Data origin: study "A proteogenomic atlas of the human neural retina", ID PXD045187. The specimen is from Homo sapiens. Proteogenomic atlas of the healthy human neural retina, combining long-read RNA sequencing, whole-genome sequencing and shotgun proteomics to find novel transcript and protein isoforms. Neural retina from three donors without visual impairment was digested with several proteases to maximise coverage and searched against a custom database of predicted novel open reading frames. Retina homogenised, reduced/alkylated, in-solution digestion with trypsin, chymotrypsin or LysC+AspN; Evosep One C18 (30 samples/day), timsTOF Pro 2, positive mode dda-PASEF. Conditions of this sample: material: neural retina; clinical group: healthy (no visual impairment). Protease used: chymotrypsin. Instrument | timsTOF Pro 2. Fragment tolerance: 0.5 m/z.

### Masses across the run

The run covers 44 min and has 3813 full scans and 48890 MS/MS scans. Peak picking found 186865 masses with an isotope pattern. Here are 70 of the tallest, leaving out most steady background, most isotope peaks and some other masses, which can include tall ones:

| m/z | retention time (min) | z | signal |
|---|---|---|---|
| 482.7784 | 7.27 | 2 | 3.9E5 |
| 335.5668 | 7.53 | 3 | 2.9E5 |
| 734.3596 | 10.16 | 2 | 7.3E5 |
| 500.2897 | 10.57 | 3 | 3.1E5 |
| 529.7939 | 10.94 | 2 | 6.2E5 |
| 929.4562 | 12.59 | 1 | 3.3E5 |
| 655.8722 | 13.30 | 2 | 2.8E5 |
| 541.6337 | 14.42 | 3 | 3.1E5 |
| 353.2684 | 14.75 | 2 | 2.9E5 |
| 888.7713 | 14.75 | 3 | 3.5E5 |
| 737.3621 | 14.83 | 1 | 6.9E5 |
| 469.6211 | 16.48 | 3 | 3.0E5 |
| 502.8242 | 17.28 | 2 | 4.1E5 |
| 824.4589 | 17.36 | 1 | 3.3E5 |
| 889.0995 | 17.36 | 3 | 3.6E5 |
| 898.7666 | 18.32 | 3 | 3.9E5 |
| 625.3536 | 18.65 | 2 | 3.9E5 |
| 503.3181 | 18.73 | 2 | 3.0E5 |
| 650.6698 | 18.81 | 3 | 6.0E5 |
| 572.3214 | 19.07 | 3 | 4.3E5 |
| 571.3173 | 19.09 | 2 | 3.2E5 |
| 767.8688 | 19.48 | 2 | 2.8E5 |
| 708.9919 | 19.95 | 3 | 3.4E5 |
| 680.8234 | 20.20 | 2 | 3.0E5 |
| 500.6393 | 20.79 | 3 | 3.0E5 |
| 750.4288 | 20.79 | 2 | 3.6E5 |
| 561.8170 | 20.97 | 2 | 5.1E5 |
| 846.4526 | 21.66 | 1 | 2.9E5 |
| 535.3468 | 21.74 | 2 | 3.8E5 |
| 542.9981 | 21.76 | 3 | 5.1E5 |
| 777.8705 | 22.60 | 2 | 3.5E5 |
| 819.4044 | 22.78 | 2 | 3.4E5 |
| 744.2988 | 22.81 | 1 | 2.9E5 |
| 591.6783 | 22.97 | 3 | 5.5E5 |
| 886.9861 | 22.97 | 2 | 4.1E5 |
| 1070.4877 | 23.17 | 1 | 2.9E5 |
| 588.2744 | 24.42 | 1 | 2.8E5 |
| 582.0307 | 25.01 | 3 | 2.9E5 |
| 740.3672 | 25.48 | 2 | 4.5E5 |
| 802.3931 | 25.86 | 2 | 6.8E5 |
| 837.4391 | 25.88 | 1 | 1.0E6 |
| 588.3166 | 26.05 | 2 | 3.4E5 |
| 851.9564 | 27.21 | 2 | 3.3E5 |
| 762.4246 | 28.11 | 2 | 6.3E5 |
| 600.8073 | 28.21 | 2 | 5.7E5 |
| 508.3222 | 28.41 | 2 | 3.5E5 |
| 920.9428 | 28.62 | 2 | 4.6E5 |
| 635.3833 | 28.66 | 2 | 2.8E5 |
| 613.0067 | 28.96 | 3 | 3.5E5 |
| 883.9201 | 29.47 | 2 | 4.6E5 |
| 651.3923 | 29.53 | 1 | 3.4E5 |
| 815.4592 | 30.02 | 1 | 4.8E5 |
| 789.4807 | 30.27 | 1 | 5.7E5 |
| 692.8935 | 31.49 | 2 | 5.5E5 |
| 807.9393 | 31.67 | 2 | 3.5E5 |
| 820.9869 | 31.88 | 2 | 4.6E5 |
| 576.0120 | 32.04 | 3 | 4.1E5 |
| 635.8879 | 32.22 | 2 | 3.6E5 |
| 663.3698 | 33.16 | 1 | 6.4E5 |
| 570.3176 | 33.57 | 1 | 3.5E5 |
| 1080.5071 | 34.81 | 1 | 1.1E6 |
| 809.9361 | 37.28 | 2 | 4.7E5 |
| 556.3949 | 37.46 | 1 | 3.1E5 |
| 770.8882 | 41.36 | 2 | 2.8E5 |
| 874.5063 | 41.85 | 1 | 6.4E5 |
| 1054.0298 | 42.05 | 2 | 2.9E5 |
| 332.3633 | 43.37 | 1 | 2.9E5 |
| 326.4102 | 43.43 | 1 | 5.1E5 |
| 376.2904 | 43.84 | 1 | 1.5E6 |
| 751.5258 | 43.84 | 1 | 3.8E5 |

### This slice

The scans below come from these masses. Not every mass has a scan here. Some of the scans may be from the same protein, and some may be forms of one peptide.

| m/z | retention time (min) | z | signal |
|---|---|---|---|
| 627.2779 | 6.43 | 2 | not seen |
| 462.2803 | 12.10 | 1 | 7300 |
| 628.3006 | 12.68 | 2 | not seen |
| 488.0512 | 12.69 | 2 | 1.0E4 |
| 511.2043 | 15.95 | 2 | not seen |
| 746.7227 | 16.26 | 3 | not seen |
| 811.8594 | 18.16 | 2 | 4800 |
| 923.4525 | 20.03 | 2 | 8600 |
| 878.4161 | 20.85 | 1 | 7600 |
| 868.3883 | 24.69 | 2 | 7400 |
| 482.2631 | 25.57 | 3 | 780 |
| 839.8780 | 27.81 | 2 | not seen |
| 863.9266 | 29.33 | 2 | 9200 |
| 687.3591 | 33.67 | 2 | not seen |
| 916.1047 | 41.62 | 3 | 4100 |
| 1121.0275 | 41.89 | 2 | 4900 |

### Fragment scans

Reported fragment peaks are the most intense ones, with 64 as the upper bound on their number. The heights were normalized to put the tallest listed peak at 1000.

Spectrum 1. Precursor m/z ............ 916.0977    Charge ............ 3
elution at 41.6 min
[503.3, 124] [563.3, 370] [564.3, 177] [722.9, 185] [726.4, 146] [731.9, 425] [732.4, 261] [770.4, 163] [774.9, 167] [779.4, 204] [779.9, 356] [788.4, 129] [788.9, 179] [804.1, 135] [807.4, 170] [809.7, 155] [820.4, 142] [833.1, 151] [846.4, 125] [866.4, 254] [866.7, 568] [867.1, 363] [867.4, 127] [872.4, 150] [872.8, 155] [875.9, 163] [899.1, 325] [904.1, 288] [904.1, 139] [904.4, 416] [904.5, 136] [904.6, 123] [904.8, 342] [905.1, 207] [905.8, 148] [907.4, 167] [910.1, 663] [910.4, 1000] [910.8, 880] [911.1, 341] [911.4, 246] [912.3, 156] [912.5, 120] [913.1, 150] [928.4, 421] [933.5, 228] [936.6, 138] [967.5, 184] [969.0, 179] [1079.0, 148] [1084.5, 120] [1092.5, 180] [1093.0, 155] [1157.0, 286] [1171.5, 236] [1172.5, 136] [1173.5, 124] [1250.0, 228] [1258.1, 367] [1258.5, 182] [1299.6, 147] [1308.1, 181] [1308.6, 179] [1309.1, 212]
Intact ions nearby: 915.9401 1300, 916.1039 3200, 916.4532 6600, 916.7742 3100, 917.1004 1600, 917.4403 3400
Top candidate: AKTAFDDAIAELDTLNEDSYKDSTL
Confidence in the match: 99%
Protein: 14-3-3 protein gamma (YWHAG, P61981)
Fragment ions: 563.3 = y5, 564.3 = y5 isotope, 726.4 = y6, 731.9 = b14^2, 788.4 = b15^2, 807.4 = y14^2, 820.4 = b8, 907.4 = y16^2, 928.4 = y8, 933.5 = b9, 967.5 = b18^2, 1092.5 = b20^2, 1171.5 = y10, 1172.5 = y10 isotope, 1258.1 = b23^2, 1308.1 = b24^2

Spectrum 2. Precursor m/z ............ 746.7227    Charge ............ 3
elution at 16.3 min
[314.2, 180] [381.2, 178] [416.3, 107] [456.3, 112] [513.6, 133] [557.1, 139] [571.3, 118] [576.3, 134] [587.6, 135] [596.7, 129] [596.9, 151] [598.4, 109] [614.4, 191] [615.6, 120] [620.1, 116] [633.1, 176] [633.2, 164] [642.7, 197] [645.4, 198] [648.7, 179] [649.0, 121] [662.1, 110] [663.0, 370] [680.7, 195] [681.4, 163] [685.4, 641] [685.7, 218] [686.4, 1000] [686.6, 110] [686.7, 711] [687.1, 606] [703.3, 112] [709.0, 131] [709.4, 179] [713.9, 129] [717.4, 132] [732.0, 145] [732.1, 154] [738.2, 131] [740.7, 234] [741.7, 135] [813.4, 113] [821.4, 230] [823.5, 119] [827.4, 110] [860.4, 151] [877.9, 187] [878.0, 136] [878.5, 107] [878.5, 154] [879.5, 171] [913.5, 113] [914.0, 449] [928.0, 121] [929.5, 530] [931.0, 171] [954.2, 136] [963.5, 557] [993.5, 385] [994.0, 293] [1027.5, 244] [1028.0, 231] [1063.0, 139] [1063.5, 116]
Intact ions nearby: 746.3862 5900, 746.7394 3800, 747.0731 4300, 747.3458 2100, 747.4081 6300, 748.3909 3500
Top candidate: LAEVATGEKRATVVESSEKAY
Confidence in the match: 99%
Protein: 14-3-3 protein gamma (YWHAG, P61981)
Fragment ions: 314.2 = b3, 381.2 = y3, 557.1 = y10^2, 614.4 = b12^2 or a7, 663.0 = b19^3, 685.4 = y19^3, 686.4 = b20^3, 813.4 = y7, 821.4 = b16^2, 827.4 = y15^2, 877.9 = y16^2, 913.5 = y17^2, 929.5 = b18^2, 963.5 = y18^2, 993.5 = b19^2, 1027.5 = y19^2, 1063.0 = y20^2

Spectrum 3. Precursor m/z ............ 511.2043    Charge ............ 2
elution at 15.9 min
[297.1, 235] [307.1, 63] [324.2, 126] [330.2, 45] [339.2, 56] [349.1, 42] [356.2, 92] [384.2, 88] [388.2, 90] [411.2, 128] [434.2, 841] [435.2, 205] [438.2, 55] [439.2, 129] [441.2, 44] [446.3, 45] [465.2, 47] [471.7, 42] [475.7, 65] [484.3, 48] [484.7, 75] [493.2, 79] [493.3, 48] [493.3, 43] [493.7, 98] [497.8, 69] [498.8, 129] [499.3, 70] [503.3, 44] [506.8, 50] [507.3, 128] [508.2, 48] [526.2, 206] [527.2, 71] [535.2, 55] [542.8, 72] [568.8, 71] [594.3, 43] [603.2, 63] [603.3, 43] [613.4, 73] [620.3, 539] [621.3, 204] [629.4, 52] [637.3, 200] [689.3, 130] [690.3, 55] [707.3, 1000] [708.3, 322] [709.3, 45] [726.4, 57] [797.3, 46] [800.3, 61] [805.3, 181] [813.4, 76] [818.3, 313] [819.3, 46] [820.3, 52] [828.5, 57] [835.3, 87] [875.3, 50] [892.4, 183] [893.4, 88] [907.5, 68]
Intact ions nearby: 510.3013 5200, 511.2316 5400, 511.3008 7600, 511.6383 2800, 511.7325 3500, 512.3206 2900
Top candidate: EGQSWHDY
Confidence in the match: 99%
Protein: Isoform 1 of Four and a half LIM domains protein 1 (FHL1, Q13642-1) (or a close relative)
Fragment ions: 297.1 = y2 or b3-18, 384.2 = b4-18, 434.2 = y3, 435.2 = y3 isotope, 620.3 = y4, 621.3 = y4 isotope, 689.3 = y5-18, 690.3 = y5-18 isotope, 707.3 = y5, 708.3 = y5 isotope, 818.3 = y6-17, 819.3 = y6-17 isotope, 835.3 = y6, 875.3 = y7-17, 892.4 = y7, 893.4 = y7 isotope

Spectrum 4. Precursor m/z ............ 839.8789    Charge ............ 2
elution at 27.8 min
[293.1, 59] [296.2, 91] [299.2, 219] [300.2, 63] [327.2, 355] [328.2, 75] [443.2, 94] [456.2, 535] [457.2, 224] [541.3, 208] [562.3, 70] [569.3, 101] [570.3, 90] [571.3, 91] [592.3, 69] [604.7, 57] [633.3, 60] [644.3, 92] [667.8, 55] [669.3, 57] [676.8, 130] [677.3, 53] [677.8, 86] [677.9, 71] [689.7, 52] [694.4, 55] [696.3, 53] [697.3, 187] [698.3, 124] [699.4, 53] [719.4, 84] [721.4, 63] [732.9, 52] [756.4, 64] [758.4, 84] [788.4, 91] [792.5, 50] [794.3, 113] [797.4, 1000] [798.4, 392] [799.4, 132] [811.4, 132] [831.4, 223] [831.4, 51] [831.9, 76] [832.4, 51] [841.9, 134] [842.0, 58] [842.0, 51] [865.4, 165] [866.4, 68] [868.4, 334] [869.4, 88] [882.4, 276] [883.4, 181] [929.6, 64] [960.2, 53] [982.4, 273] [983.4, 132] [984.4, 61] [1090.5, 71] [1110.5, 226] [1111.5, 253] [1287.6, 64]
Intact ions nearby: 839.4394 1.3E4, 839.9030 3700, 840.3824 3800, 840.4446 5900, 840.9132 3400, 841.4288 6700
Top candidate: YYEIQNAPEQACHL
Confidence in the match: 99%
Protein: 14-3-3 protein gamma (YWHAG, P61981)
Fragment ions: 299.2 = a2, 327.2 = b2, 443.2 = y4, 456.2 = b3, 457.2 = b3 isotope, 541.3 = a4, 569.3 = b4, 571.3 = y5, 667.8 = y12-18^2, 669.3 = a5, 676.8 = y12^2, 697.3 = b5, 758.4 = y13^2, 794.3 = b6-17, 797.4 = y7, 798.4 = y7 isotope, 811.4 = b6, 865.4 = b7-17, 866.4 = b7-17 isotope, 868.4 = y8, 869.4 = y8 isotope, 882.4 = b7, 883.4 = b7 isotope, 982.4 = y9, 983.4 = y9 isotope, 1090.5 = b9-18, 1110.5 = y10

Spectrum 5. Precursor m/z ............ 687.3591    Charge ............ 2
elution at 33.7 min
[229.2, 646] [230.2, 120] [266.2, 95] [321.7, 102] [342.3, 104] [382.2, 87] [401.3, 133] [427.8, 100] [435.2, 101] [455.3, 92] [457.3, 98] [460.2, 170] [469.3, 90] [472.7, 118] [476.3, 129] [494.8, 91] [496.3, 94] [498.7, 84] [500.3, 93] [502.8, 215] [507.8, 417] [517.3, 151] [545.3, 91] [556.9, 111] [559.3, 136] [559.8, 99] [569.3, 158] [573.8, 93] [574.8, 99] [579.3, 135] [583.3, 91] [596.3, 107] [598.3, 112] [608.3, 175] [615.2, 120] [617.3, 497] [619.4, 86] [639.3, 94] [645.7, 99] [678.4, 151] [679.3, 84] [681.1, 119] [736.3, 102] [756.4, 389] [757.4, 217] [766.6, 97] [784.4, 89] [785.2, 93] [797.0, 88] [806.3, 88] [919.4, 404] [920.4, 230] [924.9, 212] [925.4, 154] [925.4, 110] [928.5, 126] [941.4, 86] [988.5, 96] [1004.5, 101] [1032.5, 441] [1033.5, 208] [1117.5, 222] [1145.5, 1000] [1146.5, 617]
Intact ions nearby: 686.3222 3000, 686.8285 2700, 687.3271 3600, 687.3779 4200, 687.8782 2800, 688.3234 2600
Top candidate: M[Oxidation]PLMPMAMLIPL
Confidence in the match: 75%
Could also be: LMPLM[Oxidation]PMAMLIP [10%]
Protein: Signal peptide peptidase-like 2C (SPPL2C, Q8IUH8), if the peptide is right
Fragment ions (top candidate): 229.2 = y2, 342.3 = y3, 455.3 = y4, 678.4 = precursor-18^2, 919.4 = b8, 920.4 = b8 isotope, 1032.5 = b9, 1033.5 = b9 isotope, 1145.5 = b10, 1146.5 = b10 isotope

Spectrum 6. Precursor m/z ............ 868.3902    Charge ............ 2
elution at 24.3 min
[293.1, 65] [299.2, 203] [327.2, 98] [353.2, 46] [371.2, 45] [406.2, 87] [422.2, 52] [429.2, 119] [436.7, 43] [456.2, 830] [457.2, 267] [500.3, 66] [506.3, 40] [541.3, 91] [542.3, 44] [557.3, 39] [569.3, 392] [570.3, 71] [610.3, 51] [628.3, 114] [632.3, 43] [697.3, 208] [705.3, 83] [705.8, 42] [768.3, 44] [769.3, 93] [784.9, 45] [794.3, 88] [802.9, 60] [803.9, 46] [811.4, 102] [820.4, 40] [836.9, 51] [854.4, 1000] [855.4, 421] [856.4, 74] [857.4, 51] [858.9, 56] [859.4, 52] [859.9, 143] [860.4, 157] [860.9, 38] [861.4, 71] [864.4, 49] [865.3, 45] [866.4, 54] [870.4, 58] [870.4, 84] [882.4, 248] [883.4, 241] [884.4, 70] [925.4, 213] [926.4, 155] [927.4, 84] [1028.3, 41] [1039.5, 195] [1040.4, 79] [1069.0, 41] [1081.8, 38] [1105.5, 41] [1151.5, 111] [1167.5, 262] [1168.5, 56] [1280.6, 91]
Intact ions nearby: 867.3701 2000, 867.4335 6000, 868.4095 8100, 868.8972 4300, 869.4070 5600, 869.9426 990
Compared with scan 4, this peptide measures about 57.02 Da heavier. Shared peaks include scan 4's b2, b3, b4, b5, b6 and b7. Moved by the same mass: scan 4's y4 to 500.3, y5 to 628.3, y7 to 854.4, y8 to 925.4, y9 to 1039.5.
Top candidate: YYEIQNAPEQAC[Carbamidomethyl]HL
Confidence in the match: 99%
Protein: 14-3-3 protein gamma (YWHAG, P61981)
Fragment ions: 299.2 = a2, 327.2 = b2, 429.2 = y3, 456.2 = b3, 457.2 = b3 isotope, 500.3 = y4, 541.3 = a4, 569.3 = b4, 570.3 = b4 isotope, 610.3 = y5-18, 628.3 = y5, 697.3 = b5, 705.3 = y12^2, 794.3 = b6-17, 811.4 = b6, 854.4 = y7, 855.4 = y7 isotope, 859.4 = precursor-18^2, 864.4 = b7-18, 882.4 = b7, 925.4 = y8, 926.4 = y8 isotope, 1039.5 = y9, 1040.4 = y9 isotope, 1167.5 = y10, 1168.5 = y10 isotope, 1280.6 = y11

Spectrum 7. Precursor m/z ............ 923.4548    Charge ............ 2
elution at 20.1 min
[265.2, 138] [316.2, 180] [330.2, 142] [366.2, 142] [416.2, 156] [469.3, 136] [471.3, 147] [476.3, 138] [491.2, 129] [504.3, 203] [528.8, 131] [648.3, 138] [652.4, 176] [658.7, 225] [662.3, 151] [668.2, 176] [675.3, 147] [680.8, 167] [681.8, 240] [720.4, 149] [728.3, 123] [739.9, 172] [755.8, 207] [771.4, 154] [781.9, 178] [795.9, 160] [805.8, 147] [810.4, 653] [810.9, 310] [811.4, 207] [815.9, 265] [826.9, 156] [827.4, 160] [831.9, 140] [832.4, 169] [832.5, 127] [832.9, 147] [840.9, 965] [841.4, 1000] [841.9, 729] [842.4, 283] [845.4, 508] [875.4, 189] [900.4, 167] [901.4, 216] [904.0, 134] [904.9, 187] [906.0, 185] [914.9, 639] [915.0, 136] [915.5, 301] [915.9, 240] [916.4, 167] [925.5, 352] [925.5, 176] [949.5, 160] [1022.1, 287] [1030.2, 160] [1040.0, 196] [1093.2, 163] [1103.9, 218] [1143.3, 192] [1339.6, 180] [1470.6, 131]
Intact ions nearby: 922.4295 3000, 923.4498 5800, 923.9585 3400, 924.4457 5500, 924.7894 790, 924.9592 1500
Top candidate: LIKNC[Carbamidomethyl]SETQYESKVF
Confidence in the match: 90%
Protein: 14-3-3 protein gamma (YWHAG, P61981)
Fragment ions: 265.2 = y2, 469.3 = b4, 810.4 = y13^2, 827.4 = b7-18, 840.9 = b14^2, 845.4 = b7, 900.4 = y7, 914.9 = precursor-18^2

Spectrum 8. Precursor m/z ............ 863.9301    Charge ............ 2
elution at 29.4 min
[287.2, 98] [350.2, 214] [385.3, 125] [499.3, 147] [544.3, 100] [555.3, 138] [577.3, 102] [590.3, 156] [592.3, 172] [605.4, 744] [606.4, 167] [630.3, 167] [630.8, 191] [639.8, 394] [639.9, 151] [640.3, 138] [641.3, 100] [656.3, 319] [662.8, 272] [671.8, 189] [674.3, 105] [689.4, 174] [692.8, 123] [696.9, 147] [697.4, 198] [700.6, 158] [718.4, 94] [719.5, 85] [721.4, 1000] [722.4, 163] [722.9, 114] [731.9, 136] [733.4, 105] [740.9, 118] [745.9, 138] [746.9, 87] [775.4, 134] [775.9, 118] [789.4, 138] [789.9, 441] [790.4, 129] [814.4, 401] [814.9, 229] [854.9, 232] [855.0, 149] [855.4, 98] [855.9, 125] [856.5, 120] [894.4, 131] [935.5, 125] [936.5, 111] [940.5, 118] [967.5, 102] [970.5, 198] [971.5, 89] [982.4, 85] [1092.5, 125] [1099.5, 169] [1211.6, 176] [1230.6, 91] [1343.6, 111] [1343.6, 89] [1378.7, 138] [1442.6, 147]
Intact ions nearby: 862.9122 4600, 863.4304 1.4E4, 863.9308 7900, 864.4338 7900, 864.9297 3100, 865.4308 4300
Top candidate: no peptide assigned

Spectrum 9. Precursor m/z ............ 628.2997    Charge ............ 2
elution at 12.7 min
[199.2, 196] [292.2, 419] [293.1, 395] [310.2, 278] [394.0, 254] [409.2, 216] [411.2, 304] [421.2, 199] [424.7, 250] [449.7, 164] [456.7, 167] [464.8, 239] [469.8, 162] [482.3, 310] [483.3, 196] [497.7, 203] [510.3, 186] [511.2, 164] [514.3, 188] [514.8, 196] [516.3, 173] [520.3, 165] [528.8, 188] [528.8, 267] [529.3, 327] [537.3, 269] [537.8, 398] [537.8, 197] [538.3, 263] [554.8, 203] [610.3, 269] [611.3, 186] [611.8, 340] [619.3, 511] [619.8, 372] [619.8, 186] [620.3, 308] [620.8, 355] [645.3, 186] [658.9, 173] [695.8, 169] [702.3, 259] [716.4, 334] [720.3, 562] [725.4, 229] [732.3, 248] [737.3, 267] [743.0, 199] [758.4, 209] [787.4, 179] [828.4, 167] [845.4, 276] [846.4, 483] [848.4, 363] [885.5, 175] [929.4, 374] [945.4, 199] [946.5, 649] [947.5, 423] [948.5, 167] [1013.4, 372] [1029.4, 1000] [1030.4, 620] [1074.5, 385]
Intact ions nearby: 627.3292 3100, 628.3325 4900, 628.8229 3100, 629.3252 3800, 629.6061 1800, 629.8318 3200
Top candidate: LIKNC[Carbamidomethyl]SETQY
Confidence in the match: 99%
Protein: 14-3-3 protein gamma (YWHAG, P61981)
Fragment ions: 199.2 = a2, 292.2 = y2-18, 310.2 = y2, 411.2 = y3, 537.8 = b9^2, 619.3 = precursor-18^2, 716.4 = b6, 787.4 = y6, 828.4 = b7-17, 845.4 = b7, 929.4 = b8-17, 946.5 = b8, 947.5 = b8 isotope, 1029.4 = y8, 1030.4 = y8 isotope, 1074.5 = b9

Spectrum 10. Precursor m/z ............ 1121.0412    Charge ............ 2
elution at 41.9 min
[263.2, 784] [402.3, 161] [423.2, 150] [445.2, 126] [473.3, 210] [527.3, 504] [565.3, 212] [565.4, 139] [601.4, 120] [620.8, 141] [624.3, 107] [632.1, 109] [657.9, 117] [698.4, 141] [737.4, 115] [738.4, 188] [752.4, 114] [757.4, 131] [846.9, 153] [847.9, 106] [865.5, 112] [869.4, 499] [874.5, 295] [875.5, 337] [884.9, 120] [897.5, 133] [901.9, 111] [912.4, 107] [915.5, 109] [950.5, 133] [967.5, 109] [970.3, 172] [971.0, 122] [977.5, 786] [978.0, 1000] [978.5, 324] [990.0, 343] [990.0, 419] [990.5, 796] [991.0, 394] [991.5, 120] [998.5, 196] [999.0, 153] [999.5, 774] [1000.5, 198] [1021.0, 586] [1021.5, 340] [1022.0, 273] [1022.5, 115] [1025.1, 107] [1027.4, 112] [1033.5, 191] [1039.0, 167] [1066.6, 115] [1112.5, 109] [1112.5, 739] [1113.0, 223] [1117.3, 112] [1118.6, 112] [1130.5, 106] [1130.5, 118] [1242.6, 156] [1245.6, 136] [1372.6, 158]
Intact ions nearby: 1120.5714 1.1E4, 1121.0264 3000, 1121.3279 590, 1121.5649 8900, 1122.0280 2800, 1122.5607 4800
Top candidate: VTSPAADNIEMLPHYEPIPF
Confidence in the match: 99%
Protein: OCIA domain-containing protein 1 (OCIAD1, Q9NX40)
Fragment ions: 263.2 = y2, 473.3 = y4, 527.3 = b6, 624.3 = b7-18, 738.4 = b8-18, 869.4 = b9, 978.0 = y17^2, 990.5 = b18^2, 998.5 = b10, 999.5 = y8, 1000.5 = y8 isotope, 1021.0 = y18^2, 1242.6 = b12, 1372.6 = y11

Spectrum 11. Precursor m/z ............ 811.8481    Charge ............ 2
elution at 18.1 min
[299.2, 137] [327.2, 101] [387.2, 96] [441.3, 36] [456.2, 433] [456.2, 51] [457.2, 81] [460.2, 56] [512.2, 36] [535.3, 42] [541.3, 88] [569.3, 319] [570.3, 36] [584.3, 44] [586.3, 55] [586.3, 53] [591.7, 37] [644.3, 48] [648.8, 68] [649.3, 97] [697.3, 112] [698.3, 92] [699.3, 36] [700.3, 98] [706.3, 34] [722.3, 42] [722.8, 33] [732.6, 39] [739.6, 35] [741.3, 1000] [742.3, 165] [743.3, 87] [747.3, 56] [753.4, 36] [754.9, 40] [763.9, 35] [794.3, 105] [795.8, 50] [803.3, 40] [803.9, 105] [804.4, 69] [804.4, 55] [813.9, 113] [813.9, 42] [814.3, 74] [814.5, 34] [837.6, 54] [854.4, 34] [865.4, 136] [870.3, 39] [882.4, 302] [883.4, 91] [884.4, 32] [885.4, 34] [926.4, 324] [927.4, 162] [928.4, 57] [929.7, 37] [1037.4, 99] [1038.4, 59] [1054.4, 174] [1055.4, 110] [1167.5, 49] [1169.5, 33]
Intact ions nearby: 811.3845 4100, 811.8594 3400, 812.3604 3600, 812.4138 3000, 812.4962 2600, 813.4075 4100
Compared with scan 4, this peptide measures about 56.06 Da lighter. Recurring here: scan 4's b2, b3, b4, b5 and b7. Shifted by that mass, divided by the ion's charge: scan 4's y4 to 387.2 (y3 here), y7 to 741.3 (y6 here), y9 to 926.4 (y8 here), y10 to 1054.4 (y9 here), y12^2 to 648.8 (y11^2 here).
Top candidate: YYEIQNAPEQAC[Carbamidomethyl]H
Confidence in the match: 99%
Protein: 14-3-3 protein gamma (YWHAG, P61981)
Fragment ions: 299.2 = a2, 327.2 = b2, 387.2 = y3, 456.2 = b3, 541.3 = a4, 569.3 = b4, 570.3 = b4 isotope, 584.3 = y10^2, 644.3 = y5, 648.8 = y11^2, 697.3 = b5, 741.3 = y6, 742.3 = y6 isotope, 794.3 = b6-17 or y7-18, 854.4 = a7, 865.4 = b7-17, 882.4 = b7, 883.4 = b7 isotope, 926.4 = y8, 927.4 = y8 isotope, 1037.4 = y9-17, 1038.4 = y9-17 isotope, 1054.4 = y9, 1055.4 = y9 isotope, 1167.5 = y10

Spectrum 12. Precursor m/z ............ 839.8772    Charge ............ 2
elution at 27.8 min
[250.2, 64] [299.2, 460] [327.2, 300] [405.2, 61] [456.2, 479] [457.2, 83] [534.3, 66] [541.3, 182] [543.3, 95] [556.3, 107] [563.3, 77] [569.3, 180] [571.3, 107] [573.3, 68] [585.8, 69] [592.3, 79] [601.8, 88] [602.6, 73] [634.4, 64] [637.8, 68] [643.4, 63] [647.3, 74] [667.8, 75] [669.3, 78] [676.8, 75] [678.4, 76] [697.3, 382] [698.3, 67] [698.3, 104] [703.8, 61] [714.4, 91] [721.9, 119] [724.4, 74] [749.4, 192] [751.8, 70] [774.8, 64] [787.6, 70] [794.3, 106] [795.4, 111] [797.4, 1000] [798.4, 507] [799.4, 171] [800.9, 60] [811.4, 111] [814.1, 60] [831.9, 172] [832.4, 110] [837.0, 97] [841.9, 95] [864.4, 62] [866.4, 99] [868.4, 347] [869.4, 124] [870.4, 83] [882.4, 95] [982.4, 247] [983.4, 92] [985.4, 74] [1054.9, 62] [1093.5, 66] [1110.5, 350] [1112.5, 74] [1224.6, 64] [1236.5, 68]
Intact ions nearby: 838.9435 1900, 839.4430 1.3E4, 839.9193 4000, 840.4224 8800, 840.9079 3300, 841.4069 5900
The same precursor as scan 4 and at about the same time. Recurring here: scan 4's b6, b7, y5, y7, y8, y9, y10 and y12^2.
Top candidate: YYEIQNAPEQACHL
Confidence in the match: 99%
Protein: 14-3-3 protein gamma (YWHAG, P61981)
Fragment ions: 299.2 = a2, 327.2 = b2, 456.2 = b3, 457.2 = b3 isotope, 541.3 = a4, 569.3 = b4, 571.3 = y5, 667.8 = y12-18^2, 669.3 = a5, 676.8 = y12^2, 697.3 = b5, 698.3 = b5 isotope, 749.4 = y13-18^2, 794.3 = b6-17, 797.4 = y7, 798.4 = y7 isotope, 811.4 = b6, 864.4 = b7-18, 868.4 = y8, 869.4 = y8 isotope, 882.4 = b7, 982.4 = y9, 983.4 = y9 isotope, 1093.5 = y10-17, 1110.5 = y10, 1236.5 = b10

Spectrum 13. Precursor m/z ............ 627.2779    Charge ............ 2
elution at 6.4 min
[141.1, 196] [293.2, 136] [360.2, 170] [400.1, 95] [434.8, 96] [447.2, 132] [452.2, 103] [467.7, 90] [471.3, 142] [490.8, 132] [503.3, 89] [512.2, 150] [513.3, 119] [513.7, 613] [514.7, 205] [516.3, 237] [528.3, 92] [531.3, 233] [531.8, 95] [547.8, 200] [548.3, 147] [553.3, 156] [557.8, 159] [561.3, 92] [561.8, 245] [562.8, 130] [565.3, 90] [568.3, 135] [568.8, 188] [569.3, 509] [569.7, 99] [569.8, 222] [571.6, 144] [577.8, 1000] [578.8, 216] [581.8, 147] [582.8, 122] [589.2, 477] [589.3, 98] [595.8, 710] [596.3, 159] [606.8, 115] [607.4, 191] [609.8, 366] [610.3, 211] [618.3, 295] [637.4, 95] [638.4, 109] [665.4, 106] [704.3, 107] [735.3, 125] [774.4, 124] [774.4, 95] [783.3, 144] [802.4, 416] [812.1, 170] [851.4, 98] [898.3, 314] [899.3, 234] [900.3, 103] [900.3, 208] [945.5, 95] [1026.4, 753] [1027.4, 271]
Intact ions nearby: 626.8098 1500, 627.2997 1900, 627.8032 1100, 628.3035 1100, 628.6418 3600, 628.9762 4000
Top candidate: VQKDGHHC[Carbamidomethyl]C[Carbamidomethyl]L
Confidence in the match: 99%
Protein: Isoform 1 of Four and a half LIM domains protein 1 (FHL1, Q13642-1) (or a close relative)
Fragment ions: 452.2 = y3, 471.3 = b4, 513.7 = y8^2, 528.3 = b5, 577.8 = y9^2, 589.2 = y4, 618.3 = precursor-18^2, 665.4 = b6, 783.3 = y6, 802.4 = b7, 898.3 = y7, 945.5 = b8-17, 1026.4 = y8, 1027.4 = y8 isotope

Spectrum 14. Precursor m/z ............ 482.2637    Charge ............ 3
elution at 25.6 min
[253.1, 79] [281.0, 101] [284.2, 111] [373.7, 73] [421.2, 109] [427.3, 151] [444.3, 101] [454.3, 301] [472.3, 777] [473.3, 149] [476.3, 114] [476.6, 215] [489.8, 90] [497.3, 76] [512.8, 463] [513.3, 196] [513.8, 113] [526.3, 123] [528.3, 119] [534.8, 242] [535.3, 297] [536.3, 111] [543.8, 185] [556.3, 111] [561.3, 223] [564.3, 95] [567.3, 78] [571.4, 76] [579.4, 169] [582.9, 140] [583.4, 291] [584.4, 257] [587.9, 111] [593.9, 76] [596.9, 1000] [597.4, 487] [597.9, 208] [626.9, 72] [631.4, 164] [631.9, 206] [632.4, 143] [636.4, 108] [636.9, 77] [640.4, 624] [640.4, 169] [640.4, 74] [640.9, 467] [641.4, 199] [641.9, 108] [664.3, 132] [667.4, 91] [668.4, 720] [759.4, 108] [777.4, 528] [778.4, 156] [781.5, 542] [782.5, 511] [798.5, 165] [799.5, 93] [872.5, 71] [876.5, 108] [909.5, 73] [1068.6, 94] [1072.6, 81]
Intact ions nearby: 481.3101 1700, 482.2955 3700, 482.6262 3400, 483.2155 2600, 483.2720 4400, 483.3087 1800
Top candidate: RDISPVLKDPASF
Confidence in the match: 99%
Protein: Adenine phosphoribosyltransferase (APRT, P07741)
Fragment ions: 253.1 = y2, 421.2 = y4, 444.3 = a4, 454.3 = b4-18, 472.3 = b4, 473.3 = b4 isotope, 476.6 = precursor-18^3, 512.8 = b9^2, 561.3 = b10^2, 596.9 = b11^2, 631.4 = b12-18^2, 640.4 = b12^2, 664.3 = y6, 668.4 = b6, 777.4 = y7, 778.4 = y7 isotope, 781.5 = b7, 876.5 = y8, 909.5 = b8

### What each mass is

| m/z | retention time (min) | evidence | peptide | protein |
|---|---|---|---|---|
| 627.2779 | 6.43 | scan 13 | VQKDGHHC[Carbamidomethyl]C[Carbamidomethyl]L | FHL1 (or a close relative) |
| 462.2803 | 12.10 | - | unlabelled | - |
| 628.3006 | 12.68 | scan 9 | LIKNC[Carbamidomethyl]SETQY | YWHAG |
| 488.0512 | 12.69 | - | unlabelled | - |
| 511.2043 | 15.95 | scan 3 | EGQSWHDY | FHL1 (or a close relative) |
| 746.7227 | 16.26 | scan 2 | LAEVATGEKRATVVESSEKAY | YWHAG |
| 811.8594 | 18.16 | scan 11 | YYEIQNAPEQAC[Carbamidomethyl]H | YWHAG |
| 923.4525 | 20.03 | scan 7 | LIKNC[Carbamidomethyl]SETQYESKVF | YWHAG |
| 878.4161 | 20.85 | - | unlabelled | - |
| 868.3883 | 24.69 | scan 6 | YYEIQNAPEQAC[Carbamidomethyl]HL | YWHAG |
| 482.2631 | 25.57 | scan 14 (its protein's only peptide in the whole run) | RDISPVLKDPASF | APRT (rests on one peptide) |
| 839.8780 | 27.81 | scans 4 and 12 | YYEIQNAPEQACHL | YWHAG |
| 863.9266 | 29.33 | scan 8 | unlabelled | - |
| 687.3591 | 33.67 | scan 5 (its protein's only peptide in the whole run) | M[Oxidation]PLMPMAMLIPL (uncertain) | SPPL2C, if the peptide is right (rests on one peptide) |
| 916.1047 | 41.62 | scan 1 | AKTAFDDAIAELDTLNEDSYKDSTL | YWHAG |
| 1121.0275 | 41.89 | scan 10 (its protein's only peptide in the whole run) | VTSPAADNIEMLPHYEPIPF | OCIAD1 (rests on one peptide) |

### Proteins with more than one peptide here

- Scans 1, 2, 4, 6, 7, 9, 11 and 12: 6 peptides of 14-3-3 protein gamma (YWHAG, P61981). These scans cover residues 108-122, 134-154 and 183-221 of its 247 residues.
- Scans 3 and 13: 2 peptides of Isoform 1 of Four and a half LIM domains protein 1 (FHL1, Q13642-1). These scans cover residues 20-29 and 241-248 of its 280 residues. Each could also come from a close relative.